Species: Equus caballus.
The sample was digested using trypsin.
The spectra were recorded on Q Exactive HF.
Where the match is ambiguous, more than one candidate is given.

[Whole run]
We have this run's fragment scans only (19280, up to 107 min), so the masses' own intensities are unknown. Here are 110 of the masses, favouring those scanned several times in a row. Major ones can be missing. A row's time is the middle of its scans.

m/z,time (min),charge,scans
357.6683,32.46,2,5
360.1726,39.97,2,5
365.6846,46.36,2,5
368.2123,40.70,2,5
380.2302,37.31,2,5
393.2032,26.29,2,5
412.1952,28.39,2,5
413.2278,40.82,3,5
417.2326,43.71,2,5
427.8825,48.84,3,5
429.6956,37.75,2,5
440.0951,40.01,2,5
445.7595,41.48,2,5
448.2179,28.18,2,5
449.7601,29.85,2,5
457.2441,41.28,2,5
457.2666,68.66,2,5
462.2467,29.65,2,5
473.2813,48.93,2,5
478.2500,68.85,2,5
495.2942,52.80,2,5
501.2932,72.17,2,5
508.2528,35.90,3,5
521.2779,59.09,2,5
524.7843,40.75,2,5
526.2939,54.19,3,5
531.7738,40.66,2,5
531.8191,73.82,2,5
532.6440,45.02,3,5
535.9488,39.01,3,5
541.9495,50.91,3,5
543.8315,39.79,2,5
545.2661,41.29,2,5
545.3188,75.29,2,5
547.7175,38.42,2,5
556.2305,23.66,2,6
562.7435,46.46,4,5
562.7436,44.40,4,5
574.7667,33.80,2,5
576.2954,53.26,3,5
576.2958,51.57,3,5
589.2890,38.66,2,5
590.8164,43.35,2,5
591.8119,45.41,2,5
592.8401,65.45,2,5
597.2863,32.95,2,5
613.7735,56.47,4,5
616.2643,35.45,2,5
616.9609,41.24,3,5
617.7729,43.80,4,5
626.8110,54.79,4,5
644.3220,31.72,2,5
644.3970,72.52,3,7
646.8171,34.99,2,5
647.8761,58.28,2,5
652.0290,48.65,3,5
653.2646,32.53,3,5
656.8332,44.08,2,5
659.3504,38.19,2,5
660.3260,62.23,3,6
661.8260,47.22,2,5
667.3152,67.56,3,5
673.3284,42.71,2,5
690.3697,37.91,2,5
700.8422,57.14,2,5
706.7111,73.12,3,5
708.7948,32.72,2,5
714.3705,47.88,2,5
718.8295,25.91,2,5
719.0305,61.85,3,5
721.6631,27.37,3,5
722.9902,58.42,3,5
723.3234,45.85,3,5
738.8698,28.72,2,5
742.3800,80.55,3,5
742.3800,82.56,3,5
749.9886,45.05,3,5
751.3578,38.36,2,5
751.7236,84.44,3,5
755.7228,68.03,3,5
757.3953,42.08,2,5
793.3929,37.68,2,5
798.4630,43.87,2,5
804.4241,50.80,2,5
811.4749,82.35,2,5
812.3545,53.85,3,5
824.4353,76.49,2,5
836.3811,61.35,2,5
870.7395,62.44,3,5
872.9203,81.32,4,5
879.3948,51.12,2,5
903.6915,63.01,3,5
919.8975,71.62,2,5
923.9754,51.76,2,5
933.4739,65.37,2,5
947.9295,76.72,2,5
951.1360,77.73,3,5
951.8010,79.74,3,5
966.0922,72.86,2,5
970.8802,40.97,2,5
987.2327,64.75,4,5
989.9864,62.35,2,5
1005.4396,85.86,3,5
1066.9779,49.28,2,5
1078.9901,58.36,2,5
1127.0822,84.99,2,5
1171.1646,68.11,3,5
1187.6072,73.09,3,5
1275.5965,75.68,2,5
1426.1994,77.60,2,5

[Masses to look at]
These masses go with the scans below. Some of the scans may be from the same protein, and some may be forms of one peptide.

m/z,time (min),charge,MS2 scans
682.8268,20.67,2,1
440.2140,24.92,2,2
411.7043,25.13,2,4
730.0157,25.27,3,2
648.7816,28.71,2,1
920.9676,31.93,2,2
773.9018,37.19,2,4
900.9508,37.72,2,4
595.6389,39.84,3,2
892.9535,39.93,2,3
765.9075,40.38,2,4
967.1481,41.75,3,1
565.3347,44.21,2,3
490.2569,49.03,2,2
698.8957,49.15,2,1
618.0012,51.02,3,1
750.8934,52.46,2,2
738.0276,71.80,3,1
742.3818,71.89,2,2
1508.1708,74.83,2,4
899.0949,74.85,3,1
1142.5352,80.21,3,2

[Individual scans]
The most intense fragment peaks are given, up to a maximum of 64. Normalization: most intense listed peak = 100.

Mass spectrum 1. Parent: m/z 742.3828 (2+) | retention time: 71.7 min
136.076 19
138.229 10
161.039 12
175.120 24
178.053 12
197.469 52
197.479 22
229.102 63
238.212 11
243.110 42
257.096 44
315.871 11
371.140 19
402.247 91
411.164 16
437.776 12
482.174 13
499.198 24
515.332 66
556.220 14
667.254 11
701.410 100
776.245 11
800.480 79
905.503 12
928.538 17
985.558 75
Peptide: C(pyrocam)INQGQVWIGGIR
Conf.: 0.75
From: C-type lectin domain-containing protein (LOC100066745, A0A3Q2LJ72), if the peptide is right
Marked peaks:
175.120	y1
229.102	a2
243.110	internal NQ
257.096	b2
371.140	b3
402.247	y4
482.174	b4-17
499.198	b4
515.332	y5
556.220	b5
667.254	b6-17
701.410	y6
800.480	y7
928.538	y8
985.558	y9

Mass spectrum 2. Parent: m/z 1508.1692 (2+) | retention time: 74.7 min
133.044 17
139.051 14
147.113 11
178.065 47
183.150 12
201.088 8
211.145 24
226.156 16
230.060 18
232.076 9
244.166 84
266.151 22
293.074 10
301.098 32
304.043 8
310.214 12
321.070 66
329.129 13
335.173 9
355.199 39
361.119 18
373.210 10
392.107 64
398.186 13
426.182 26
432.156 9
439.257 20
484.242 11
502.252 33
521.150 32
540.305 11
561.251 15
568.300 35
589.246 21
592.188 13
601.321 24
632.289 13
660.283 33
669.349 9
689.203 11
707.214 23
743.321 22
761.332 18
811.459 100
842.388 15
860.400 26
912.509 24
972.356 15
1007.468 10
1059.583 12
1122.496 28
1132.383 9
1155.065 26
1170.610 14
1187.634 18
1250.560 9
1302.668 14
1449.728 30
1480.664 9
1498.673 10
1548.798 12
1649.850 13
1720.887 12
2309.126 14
Peptide: C(cam)C(cam)AEADPPAC(cam)YATVFDQFTPLVEEPK
Conf.: 0.99
From: a variant or close relative of Albumin (ALB, P35747)
Marked peaks:
133.044	a1
147.113	y1
183.150	internal PL-28
201.088	internal AE
211.145	internal PL
226.156	y2-18
232.076	internal C(cam)A
244.166	y2
266.151	internal PPA
293.074	a2
310.214	internal PLV
321.070	b2
329.129	internal PAC(cam)
355.199	y3-18
361.119	internal C(cam)AE
373.210	y3
392.107	b3
426.182	internal PPAC(cam)
432.156	internal C(cam)AEA
439.257	internal PLVE
484.242	y4-18
502.252	y4
521.150	b4
568.300	internal PLVEE
589.246	internal PPAC(cam)Y
592.188	b5
601.321	y5
660.283	internal PPAC(cam)YA
689.203	b6-18
707.214	b6
811.459	y7
912.509	y8
972.356	b9
1059.583	y9
1132.383	b10
1155.065	y20^2
1170.610	y10-17
1187.634	y10
1302.668	y11
1449.728	y12
1548.798	y13
1649.850	y14
1720.887	y15
2309.126	y20

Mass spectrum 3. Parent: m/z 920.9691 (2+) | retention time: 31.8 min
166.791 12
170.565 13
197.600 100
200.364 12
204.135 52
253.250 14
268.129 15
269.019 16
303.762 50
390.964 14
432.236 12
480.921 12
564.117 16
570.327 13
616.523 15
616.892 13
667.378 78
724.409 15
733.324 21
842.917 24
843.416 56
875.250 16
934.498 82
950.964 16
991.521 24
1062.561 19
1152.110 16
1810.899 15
Peptide: VGPP(ox)GPSGNAGPP(ox)GPP(ox)GPVGK
Conf.: 0.30
From: Collagen type I alpha 1 chain (COL1A1, A0A9L0RB71), if the peptide is right
Marked peaks:
204.135	y2
268.129	internal GPP(ox)
570.327	y6
667.378	y7
724.409	y8
842.917	y19^2
934.498	y10
991.521	y11
1062.561	y12

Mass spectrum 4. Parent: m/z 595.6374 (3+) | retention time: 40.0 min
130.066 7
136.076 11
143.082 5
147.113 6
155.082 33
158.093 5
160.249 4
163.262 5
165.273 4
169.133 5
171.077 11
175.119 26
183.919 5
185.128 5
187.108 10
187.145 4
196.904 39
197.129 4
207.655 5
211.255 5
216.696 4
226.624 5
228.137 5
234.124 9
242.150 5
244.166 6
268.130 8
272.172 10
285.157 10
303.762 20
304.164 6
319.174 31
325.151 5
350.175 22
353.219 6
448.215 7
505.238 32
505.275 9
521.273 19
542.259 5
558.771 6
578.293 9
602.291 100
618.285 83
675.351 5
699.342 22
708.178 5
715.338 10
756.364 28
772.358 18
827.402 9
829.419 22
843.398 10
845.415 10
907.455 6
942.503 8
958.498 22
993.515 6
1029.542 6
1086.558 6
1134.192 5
Peptide: GPP(ox)GPVGPP(ox)GLAGPPGESGR
Conf.: 0.65
From: Collagen type I alpha 1 chain (COL1A1, A0A9L0RB71), if the peptide is right
Marked peaks:
143.082	internal P(ox)G-28
155.082	b2
158.093	y1-17
169.133	internal PV-28
171.077	internal P(ox)G
175.119	y1
185.128	internal LA
197.129	internal PV
242.150	internal GLA
268.130	b3
319.174	y3
325.151	b4
350.175	y7^2
448.215	y4
505.238	y5
521.273	b6
578.293	b7
602.291	y6
675.351	b8
699.342	y7
756.364	y8
827.402	y9
845.415	b10
958.498	b11
1029.542	b12
1086.558	b13

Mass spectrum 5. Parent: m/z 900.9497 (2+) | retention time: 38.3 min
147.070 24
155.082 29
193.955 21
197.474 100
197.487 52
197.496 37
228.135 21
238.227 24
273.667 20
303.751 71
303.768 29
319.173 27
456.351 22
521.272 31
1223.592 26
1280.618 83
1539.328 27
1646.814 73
Peptide: GPP(ox)GPVGPP(ox)GLAGPP(ox)GESGR
Conf.: 0.30
From: Collagen type I alpha 1 chain (COL1A1, A0A9L0RB71), if the peptide is right
Marked peaks:
155.082	b2
319.173	y3
521.272	b6
1223.592	y13
1280.618	y14
1646.814	y18

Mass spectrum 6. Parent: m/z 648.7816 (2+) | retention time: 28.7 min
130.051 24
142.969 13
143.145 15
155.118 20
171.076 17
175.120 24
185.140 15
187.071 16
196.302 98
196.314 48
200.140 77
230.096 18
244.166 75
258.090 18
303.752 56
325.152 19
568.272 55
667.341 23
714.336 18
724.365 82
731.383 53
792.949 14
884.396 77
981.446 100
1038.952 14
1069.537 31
Peptide: EGEPC(cam)GVYTER
Conf.: 0.99
From: Insulin-like growth factor-binding protein 3 (IGFBP3, A0A9L0RH73)
Marked peaks:
175.120	y1
187.071	b2
568.272	y4
667.341	y5
724.365	y6
884.396	y7
981.446	y8

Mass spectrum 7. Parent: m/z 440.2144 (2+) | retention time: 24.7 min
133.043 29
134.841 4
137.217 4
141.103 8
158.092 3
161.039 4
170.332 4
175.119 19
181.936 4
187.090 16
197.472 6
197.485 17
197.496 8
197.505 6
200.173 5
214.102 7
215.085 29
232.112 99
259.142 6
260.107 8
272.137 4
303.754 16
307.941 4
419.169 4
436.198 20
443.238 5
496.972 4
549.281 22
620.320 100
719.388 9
Peptide: C(cam)VALC(cam)TR
Conf.: 0.99
From: C-type lectin domain-containing protein (LOC100066745, A0A3Q2LJ72)
Marked peaks:
133.043	a1
158.092	y1-17
175.119	y1
232.112	a2
259.142	y2-17
260.107	b2
419.169	y3-17
436.198	y3
549.281	y4
620.320	y5
719.388	y6

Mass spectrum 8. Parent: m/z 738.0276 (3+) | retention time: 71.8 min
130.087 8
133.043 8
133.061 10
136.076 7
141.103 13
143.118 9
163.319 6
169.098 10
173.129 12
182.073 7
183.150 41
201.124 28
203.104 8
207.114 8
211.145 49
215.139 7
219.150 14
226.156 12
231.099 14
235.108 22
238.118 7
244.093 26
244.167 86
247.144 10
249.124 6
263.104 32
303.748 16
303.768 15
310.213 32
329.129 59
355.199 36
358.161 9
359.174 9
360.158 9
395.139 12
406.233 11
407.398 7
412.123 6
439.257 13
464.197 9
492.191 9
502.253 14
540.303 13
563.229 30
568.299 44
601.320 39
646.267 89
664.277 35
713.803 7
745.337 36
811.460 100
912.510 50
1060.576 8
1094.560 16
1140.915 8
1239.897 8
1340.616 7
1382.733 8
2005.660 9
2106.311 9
Relative to scan 2, the neutral mass is about 803.26 Da lighter. Shared peaks include that scan's y2, y4, y5, y7 and y8. Moved by the same mass: scan 2's b9 to 169.098 (b2 here), b10 to 329.129 (b3 here).
Peptide: PAC(cam)YATVFDQFTPLVEEPK
Conf.: 0.99
From: a variant or close relative of Albumin (ALB, P35747)
Marked peaks:
130.087	y1-17
133.043	imm(C(cam))
136.076	imm(Y)
141.103	a2
169.098	b2
173.129	internal TV-28
183.150	internal PL-28
201.124	internal TV
207.114	internal YA-28
211.145	internal PL
219.150	internal VF-28
226.156	y2-18
235.108	internal YA
244.093	internal DQ
244.167	y2
247.144	internal VF
249.124	internal FT
263.104	internal FD
310.213	internal PLV
329.129	b3
355.199	y3-18
358.161	internal VEE
395.139	internal AC(cam)Y
406.233	y7^2
439.257	internal PLVE
464.197	a4
492.191	b4
502.253	y4
563.229	b5
568.299	internal PLVEE
601.320	y5
646.267	b6-18
664.277	b6
745.337	b7-18
811.460	y7
912.510	y8

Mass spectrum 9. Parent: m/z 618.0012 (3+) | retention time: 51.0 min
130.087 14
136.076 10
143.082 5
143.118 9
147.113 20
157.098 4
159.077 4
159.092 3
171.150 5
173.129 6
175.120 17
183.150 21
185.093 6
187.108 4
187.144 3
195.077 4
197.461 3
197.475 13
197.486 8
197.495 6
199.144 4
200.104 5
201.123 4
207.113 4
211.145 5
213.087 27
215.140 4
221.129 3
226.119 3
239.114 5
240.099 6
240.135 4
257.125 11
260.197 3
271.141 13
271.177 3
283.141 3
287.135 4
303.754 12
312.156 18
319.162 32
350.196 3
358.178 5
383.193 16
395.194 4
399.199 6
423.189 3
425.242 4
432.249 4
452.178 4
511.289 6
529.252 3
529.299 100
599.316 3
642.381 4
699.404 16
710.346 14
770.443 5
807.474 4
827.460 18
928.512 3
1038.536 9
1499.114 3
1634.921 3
Peptide: AAQQPDVLTTGAGIPIGDK
Conf.: 0.99
From: Catalase (CAT, F7D854)
Marked peaks:
130.087	y1-17
143.082	b2
147.113	y1
159.077	internal TG
183.150	internal IP-28
185.093	internal PD-28
187.144	internal LT-28
200.104	internal AQ
211.145	internal IP
213.087	internal PD
215.140	internal LT
226.119	internal QP
257.125	internal QQ
271.141	b3
287.135	internal TGAG
312.156	internal PDV
319.162	y3
383.193	internal PIGD
399.199	b4
425.242	internal PDVL
432.249	y4
511.289	y5-18
529.299	y5
642.381	y6
699.404	y7
710.346	b7
770.443	y8
827.460	y9
928.512	y10

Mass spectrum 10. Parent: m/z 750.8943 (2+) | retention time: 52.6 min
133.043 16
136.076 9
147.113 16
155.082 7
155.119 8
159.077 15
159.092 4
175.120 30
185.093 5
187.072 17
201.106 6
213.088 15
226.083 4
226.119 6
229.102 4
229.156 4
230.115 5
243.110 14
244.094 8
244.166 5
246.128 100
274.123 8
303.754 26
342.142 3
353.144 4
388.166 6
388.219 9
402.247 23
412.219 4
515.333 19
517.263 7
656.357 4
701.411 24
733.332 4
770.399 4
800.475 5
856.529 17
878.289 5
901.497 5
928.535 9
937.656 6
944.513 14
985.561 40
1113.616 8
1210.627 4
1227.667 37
Peptide: C(cam)INQGQVWIGGIR
Conf.: 0.99
From: C-type lectin domain-containing protein (LOC100066745, A0A3Q2LJ72)
Marked peaks:
133.043	a1
159.092	imm(W)
175.120	y1
243.110	internal NQ
246.128	a2
274.123	b2
388.166	b3
402.247	y4
515.333	y5
701.411	y6
800.475	y7
928.535	y8
985.561	y9
1113.616	y10
1210.627	y11-17
1227.667	y11
Likely interfering peptide: DAGEGGLSLAIEGPSK, 2+, precursor 750.89. Ions: y1 147.113, b2 187.072, b3 244.094, y4 388.219, y5 517.263, y9 901.497

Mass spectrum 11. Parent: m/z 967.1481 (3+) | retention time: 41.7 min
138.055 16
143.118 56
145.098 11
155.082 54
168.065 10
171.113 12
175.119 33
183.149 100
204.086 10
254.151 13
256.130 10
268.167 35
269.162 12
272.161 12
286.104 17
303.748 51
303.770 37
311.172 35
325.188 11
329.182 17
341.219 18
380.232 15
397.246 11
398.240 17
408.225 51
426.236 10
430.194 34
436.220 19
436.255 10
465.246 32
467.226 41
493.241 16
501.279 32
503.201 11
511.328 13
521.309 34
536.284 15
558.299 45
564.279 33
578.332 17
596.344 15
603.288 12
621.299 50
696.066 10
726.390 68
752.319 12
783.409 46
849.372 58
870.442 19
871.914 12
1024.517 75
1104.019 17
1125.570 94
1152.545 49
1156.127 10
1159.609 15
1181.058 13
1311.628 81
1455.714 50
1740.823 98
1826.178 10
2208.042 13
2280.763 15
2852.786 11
Peptide: not identified

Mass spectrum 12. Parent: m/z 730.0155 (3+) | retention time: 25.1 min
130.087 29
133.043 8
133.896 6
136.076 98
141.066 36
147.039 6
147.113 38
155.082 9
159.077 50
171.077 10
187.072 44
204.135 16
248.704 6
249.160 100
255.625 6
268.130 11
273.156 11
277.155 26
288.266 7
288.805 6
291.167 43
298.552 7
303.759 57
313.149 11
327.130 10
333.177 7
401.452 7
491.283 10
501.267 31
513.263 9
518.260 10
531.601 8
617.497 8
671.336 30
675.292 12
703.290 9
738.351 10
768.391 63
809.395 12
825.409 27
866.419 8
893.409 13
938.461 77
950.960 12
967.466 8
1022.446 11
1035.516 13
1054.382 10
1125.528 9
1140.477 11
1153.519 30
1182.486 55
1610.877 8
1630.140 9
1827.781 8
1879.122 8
Peptide: GETGPAGRP(ox)GEAGPP(ox)GPP(ox)GPAGEK
Conf.: 0.35
From: Collagen type I alpha 1 chain (COL1A1, A0A9L0RB71), if the peptide is right
Marked peaks:
130.087	y1-17
147.113	y1
159.077	a2
187.072	b2
268.130	internal GPP(ox)
327.130	b4-18
333.177	y3
501.267	y5
518.260	y11^2
671.336	y7
768.391	y8
825.409	y9
938.461	y10
950.960	y21^2
1035.516	y11
1125.528	a13
1153.519	b13

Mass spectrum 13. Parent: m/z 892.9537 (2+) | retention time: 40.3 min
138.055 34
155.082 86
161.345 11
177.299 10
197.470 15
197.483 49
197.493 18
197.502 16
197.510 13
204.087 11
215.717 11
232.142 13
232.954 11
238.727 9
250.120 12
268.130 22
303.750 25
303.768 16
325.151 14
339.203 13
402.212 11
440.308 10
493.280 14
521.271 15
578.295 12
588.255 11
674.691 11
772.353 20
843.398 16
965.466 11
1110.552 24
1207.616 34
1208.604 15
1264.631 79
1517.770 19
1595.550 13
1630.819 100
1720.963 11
Peptide: GPP(ox)GPVGPPGLAGPP(ox)GESGR
Conf.: 0.35
From: Collagen type I alpha 1 chain (COL1A1, A0A9L0RB71), if the peptide is right
Marked peaks:
155.082	b2
232.142	y2
250.120	b3-18
268.130	b3
325.151	b4
339.203	internal PGLA
493.280	a6
521.271	b6
578.295	b7
772.353	y8
843.398	y9
1110.552	y12
1207.616	y13
1264.631	y14
1517.770	y17
1630.819	y18

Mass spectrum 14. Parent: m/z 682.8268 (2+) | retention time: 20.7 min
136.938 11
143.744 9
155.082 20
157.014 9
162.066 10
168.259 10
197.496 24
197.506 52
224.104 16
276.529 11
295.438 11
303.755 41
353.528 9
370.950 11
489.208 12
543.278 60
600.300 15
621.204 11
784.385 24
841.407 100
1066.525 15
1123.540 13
Peptide: GPSGPQGPSGP(ox)P(ox)GP(ox)K
Conf.: 0.75
From: Collagen type I alpha 1 chain (COL1A1, A0A9L0RB71), if the peptide is right
Marked peaks:
155.082	b2
224.104	b3-18
543.278	y5
600.300	y6
784.385	y8
841.407	y9
1066.525	y11
1123.540	y12

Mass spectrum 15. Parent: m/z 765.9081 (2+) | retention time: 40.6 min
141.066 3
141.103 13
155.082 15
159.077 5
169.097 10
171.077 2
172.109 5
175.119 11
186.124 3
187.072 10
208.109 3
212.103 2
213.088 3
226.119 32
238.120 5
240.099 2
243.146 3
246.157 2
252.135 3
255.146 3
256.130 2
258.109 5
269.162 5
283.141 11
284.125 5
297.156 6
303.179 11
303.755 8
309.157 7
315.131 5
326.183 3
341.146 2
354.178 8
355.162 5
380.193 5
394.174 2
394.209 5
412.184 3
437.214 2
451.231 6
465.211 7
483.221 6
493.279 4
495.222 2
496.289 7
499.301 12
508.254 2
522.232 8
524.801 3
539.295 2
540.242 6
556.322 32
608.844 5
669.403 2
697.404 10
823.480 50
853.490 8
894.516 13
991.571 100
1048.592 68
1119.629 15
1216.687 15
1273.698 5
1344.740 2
Peptide: GEAGPAGPAGPIGPVGAR
Conf.: 0.99
From: Collagen type I alpha 1 chain (COL1A1, A0A9L0RB71)
Marked peaks:
141.103	internal PA-28
155.082	internal GP
159.077	a2
169.097	internal PA
175.119	y1
187.072	b2
226.119	internal AGP
240.099	b3-18
246.157	y2
258.109	b3
283.141	internal GPAG
297.156	internal AGPA
303.179	y3
315.131	b4
355.162	internal EAGP
394.174	b5-18
394.209	internal PAGPA
412.184	b5
451.231	internal PAGPAG
465.211	b6-18
483.221	b6
493.279	internal PAGPIG
496.289	y11^2
499.301	y5
522.232	b7-18
524.801	y12^2
539.295	y6-17
540.242	b7
556.322	y6
608.844	y14^2
669.403	y7
823.480	y9
894.516	y10
991.571	y11
1048.592	y12
1119.629	y13
1216.687	y14
1273.698	y15
1344.740	y16

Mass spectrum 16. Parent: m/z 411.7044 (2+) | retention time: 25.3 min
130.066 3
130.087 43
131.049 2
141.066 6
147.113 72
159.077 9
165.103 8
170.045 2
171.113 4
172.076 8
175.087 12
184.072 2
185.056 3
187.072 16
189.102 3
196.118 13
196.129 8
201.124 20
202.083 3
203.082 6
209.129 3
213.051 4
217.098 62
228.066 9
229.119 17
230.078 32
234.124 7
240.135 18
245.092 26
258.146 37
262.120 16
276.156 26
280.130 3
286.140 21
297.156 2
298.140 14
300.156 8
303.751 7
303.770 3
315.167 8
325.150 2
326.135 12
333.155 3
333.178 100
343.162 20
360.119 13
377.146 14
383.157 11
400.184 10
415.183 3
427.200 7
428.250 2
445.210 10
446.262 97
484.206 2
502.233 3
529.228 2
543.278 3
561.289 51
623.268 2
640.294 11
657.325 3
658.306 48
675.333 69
Peptide: FNDLGEK
Conf.: 0.99
From: Albumin (ALB, P35747)
Marked peaks:
130.087	y1-17
147.113	y1
159.077	internal GE-28
171.113	internal LG
187.072	internal GE
201.124	internal DL-28
202.083	internal ND-28
229.119	internal DL
230.078	internal ND
234.124	a2
245.092	b2-17
258.146	y2-18
262.120	b2
276.156	y2
286.140	internal DLG
300.156	internal LGE
315.167	y3-18
333.178	y3
343.162	internal NDL
360.119	b3-17
377.146	b3
400.184	internal NDLG
415.183	internal DLGE
428.250	y4-18
446.262	y4
543.278	y5-18
561.289	y5
657.325	y6-18
658.306	y6-17
675.333	y6

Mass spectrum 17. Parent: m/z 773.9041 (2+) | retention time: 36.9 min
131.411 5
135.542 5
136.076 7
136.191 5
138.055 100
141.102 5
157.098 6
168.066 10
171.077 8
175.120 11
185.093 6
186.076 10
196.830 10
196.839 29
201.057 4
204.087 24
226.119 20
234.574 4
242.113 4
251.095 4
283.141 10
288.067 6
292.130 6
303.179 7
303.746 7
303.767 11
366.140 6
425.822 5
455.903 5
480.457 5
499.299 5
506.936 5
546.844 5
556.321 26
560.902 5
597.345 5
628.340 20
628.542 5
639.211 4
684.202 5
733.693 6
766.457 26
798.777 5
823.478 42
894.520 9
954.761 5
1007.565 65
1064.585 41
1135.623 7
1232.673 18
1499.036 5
Relative to scan 15, the neutral mass is about 15.99 Da heavier. Recurring here: scan 15's y1, y3, y5, y6, y9 and y10. Shifted by that mass: scan 15's y11 to 1007.565, y12 to 1064.585, y13 to 1135.623, y14 to 1232.673.
Peptide: GEAGPAGP(ox)AGPIGPVGAR
Conf.: 0.90
From: Collagen type I alpha 1 chain (COL1A1, A0A9L0RB71)
Marked peaks:
175.120	y1
226.119	internal AGP
242.113	internal AGP(ox)
283.141	internal GPAG
303.179	y3
499.299	y5
556.321	y6
766.457	y8
823.478	y9
894.520	y10
1007.565	y11
1064.585	y12
1135.623	y13
1232.673	y14

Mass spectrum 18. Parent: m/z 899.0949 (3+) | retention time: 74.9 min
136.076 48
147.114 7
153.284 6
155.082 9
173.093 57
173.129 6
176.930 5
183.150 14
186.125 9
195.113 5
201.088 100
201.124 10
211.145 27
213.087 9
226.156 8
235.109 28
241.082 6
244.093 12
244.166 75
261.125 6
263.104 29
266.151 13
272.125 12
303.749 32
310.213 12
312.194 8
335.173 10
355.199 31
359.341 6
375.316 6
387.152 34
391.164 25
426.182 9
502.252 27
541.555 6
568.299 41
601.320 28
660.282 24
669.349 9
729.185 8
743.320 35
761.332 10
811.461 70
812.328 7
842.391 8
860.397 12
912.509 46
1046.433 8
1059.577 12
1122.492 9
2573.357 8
Compared with scan 2, this peptide measures about 320.06 Da lighter. Recurring here: scan 2's y1, y2, y4, y5, y7, y8 and y9. Shifted by that mass: that scan's b4 to 201.088 (b2 here), b5 to 272.125 (b3 here), b6 to 387.152 (b4 here), b10 to 812.328 (b8 here).
Peptide: AEADPPAC(cam)YATVFDQFTPLVEEPK
Conf.: 0.99
From: a variant or close relative of Albumin (ALB, P35747)
Marked peaks:
136.076	imm(Y)
147.114	y1
173.093	a2
173.129	internal TV-28
183.150	internal PL-28
195.113	internal PP
201.088	b2
201.124	internal TV
211.145	internal PL
213.087	internal DP
226.156	y2-18
235.109	internal YA
244.093	internal DQ
244.166	y2
263.104	internal FD
266.151	internal PPA
272.125	b3
310.213	internal PLV
312.194	internal TPL
355.199	y3-18
387.152	b4
391.164	internal FDQ
426.182	internal PPAC(cam)
502.252	y4
568.299	internal PLVEE
601.320	y5
660.282	internal PPAC(cam)YA
811.461	y7
812.328	b8
912.509	y8
1046.433	b10
1059.577	y9

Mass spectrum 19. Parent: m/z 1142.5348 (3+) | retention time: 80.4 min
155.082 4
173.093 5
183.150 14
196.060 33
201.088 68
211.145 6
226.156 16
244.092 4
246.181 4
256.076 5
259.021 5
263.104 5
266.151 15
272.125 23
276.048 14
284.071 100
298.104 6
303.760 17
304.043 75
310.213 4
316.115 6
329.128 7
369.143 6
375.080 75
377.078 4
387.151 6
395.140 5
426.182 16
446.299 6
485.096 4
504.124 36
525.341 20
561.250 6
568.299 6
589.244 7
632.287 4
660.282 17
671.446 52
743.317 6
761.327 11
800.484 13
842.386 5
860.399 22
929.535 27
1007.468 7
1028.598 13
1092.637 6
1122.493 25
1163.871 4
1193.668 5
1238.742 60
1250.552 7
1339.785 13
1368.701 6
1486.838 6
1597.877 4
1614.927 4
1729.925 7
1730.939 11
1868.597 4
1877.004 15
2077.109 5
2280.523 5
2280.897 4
Peptide: C(pyrocam)C(cam)AEADPPAC(cam)YATVFDQFTPLVEEPKSLVK
Conf.: 0.90
From: a variant or close relative of Albumin (ALB, P35747)
Marked peaks:
155.082	internal AT-18
173.093	internal AT
183.150	internal PL-28
201.088	internal AE
211.145	internal PL
226.156	internal PK
244.092	internal DQ
246.181	y2
263.104	internal FD
266.151	internal PPA
272.125	internal AEA
276.048	a2
298.104	internal EAD-18
304.043	b2
310.213	internal PLV
316.115	internal EAD
329.128	internal PAC(cam)
375.080	b3
387.151	internal AEAD
395.140	internal AC(cam)Y
426.182	internal PPAC(cam)
446.299	y4
504.124	b4
525.341	internal PKSLV
568.299	internal PLVEE
589.244	internal PPAC(cam)Y
660.282	internal PPAC(cam)YA
671.446	y6
800.484	y7
929.535	y8
1028.598	y9
1238.742	y11
1339.785	y12
1368.701	y24^2
1486.838	y13
1597.877	y14-17
1614.927	y14
1729.925	y15
1730.939	y15+i
1877.004	y16
2077.109	y18

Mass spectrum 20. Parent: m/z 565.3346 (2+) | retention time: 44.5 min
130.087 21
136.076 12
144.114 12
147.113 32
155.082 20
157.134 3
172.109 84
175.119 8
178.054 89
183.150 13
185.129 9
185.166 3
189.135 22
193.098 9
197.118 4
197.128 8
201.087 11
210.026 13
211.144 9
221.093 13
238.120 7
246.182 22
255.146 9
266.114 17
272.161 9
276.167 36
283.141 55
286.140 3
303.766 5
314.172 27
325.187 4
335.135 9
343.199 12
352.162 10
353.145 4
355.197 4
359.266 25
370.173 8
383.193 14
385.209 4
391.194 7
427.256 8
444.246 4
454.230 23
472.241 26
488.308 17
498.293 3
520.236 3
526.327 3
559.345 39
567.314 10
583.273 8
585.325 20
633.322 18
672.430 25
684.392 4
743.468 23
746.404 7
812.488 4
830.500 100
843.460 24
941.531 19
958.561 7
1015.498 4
Peptide: (carb)-KQSALAELVK
Conf.: 0.90
From: Albumin (ALB, P35747)
Marked peaks:
130.087	y1-17
144.114	a1
147.113	y1
157.134	internal AL-28
172.109	b1
185.129	internal AL
201.087	internal AE
246.182	y2
272.161	internal SAL
283.141	b2-17
314.172	internal LAE
343.199	internal SALA
359.266	y3
370.173	b3-17
385.209	internal ALAE
427.256	internal LAEL
488.308	y4
559.345	y5
672.430	y6
743.468	y7
812.488	y8-18
830.500	y8
941.531	y9-17
958.561	y9

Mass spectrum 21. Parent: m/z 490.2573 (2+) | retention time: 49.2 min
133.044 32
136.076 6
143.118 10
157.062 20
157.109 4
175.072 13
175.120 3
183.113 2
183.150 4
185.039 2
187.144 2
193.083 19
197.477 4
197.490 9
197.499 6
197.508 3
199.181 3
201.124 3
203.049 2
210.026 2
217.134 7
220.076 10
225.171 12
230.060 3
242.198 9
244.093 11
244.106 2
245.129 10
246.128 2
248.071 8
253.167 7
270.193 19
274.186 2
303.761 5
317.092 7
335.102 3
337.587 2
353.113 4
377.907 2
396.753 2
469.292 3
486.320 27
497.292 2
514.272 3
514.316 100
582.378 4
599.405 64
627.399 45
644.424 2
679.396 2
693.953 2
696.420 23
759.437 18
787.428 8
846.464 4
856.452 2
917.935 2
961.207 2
Peptide: RLPFIC(cam)SS
Conf.: 0.98
From: C-type lectin domain-containing protein (LOC100066745, A0A3Q2LJ72)
Marked peaks:
133.044	imm(C(cam))
175.072	y2-18
193.083	y2
242.198	a2
253.167	b2-17
270.193	b2
335.102	y3-18
353.113	y3
486.320	a4
497.292	b4-17
514.316	b4
599.405	a5
627.399	b5
759.437	a6
787.428	b6
856.452	b7-18

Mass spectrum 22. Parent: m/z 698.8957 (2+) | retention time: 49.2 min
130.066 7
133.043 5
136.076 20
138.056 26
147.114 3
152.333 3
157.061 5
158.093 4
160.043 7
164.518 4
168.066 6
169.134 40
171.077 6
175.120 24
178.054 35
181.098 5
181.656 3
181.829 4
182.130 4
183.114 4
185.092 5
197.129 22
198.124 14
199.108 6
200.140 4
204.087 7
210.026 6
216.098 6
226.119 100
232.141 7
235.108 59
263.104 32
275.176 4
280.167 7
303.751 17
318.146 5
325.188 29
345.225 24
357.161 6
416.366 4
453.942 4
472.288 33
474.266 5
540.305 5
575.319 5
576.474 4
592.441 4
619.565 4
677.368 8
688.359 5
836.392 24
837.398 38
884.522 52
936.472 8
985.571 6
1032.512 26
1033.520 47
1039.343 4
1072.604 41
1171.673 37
Peptide: PQVSTPTLVEIGR
Conf.: 0.99
From: Albumin (ALB, P35747)
Marked peaks:
158.093	y1-17
175.120	y1
198.124	a2
226.119	b2
232.141	y2
325.188	b3
345.225	y3
474.266	y4
540.305	internal PTLVE
884.522	y8
985.571	y9
1072.604	y10
1171.673	y11

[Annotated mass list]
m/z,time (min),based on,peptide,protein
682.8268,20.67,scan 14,GPSGPQGPSGP(ox)P(ox)GP(ox)K (uncertain),"COL1A1, if the peptide is right"
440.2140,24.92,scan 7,C(cam)VALC(cam)TR,C-type lectin domain-containing protein (A0A3Q2LJ72)
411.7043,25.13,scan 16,FNDLGEK,ALB
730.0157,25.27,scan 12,GETGPAGRP(ox)GEAGPP(ox)GPP(ox)GPAGEK (only a guess),"COL1A1, if the peptide is right"
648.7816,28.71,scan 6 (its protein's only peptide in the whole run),EGEPC(cam)GVYTER,IGFBP3 (rests on one peptide)
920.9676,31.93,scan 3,VGPP(ox)GPSGNAGPP(ox)GPP(ox)GPVGK (only a guess),"COL1A1, if the peptide is right"
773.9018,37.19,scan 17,GEAGPAGP(ox)AGPIGPVGAR,COL1A1
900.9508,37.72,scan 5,GPP(ox)GPVGPP(ox)GLAGPP(ox)GESGR (only a guess),"COL1A1, if the peptide is right"
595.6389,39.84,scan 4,GPP(ox)GPVGPP(ox)GLAGPPGESGR (uncertain),"COL1A1, if the peptide is right"
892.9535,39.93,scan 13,GPP(ox)GPVGPPGLAGPP(ox)GESGR (only a guess),"COL1A1, if the peptide is right"
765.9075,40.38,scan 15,GEAGPAGPAGPIGPVGAR,COL1A1
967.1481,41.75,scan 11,unknown,-
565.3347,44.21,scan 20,(carb)-KQSALAELVK,ALB
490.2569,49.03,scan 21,RLPFIC(cam)SS,C-type lectin domain-containing protein (A0A3Q2LJ72)
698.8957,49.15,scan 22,PQVSTPTLVEIGR,ALB
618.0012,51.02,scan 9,AAQQPDVLTTGAGIPIGDK,CAT
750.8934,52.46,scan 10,C(cam)INQGQVWIGGIR,C-type lectin domain-containing protein (A0A3Q2LJ72)
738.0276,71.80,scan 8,PAC(cam)YATVFDQFTPLVEEPK,a variant or close relative of ALB
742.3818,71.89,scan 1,C(pyrocam)INQGQVWIGGIR (uncertain),"C-type lectin domain-containing protein (A0A3Q2LJ72), if the peptide is right"
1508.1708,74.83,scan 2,C(cam)C(cam)AEADPPAC(cam)YATVFDQFTPLVEEPK,a variant or close relative of ALB
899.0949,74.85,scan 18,AEADPPAC(cam)YATVFDQFTPLVEEPK,a variant or close relative of ALB
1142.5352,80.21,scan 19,C(pyrocam)C(cam)AEADPPAC(cam)YATVFDQFTPLVEEPKSLVK,a variant or close relative of ALB

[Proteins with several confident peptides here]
- Scans 2, 8, 16, 18, 19, 20 and 22: 7 peptides of Albumin (ALB, P35747) or of its close relatives.
- Scans 7, 10 and 21: 3 peptides of C-type lectin domain-containing protein (LOC100066745, A0A3Q2LJ72). These scans cover residues 153-165, 199-205 and 217-224 of its 224 residues. Scan 1 may belong here too.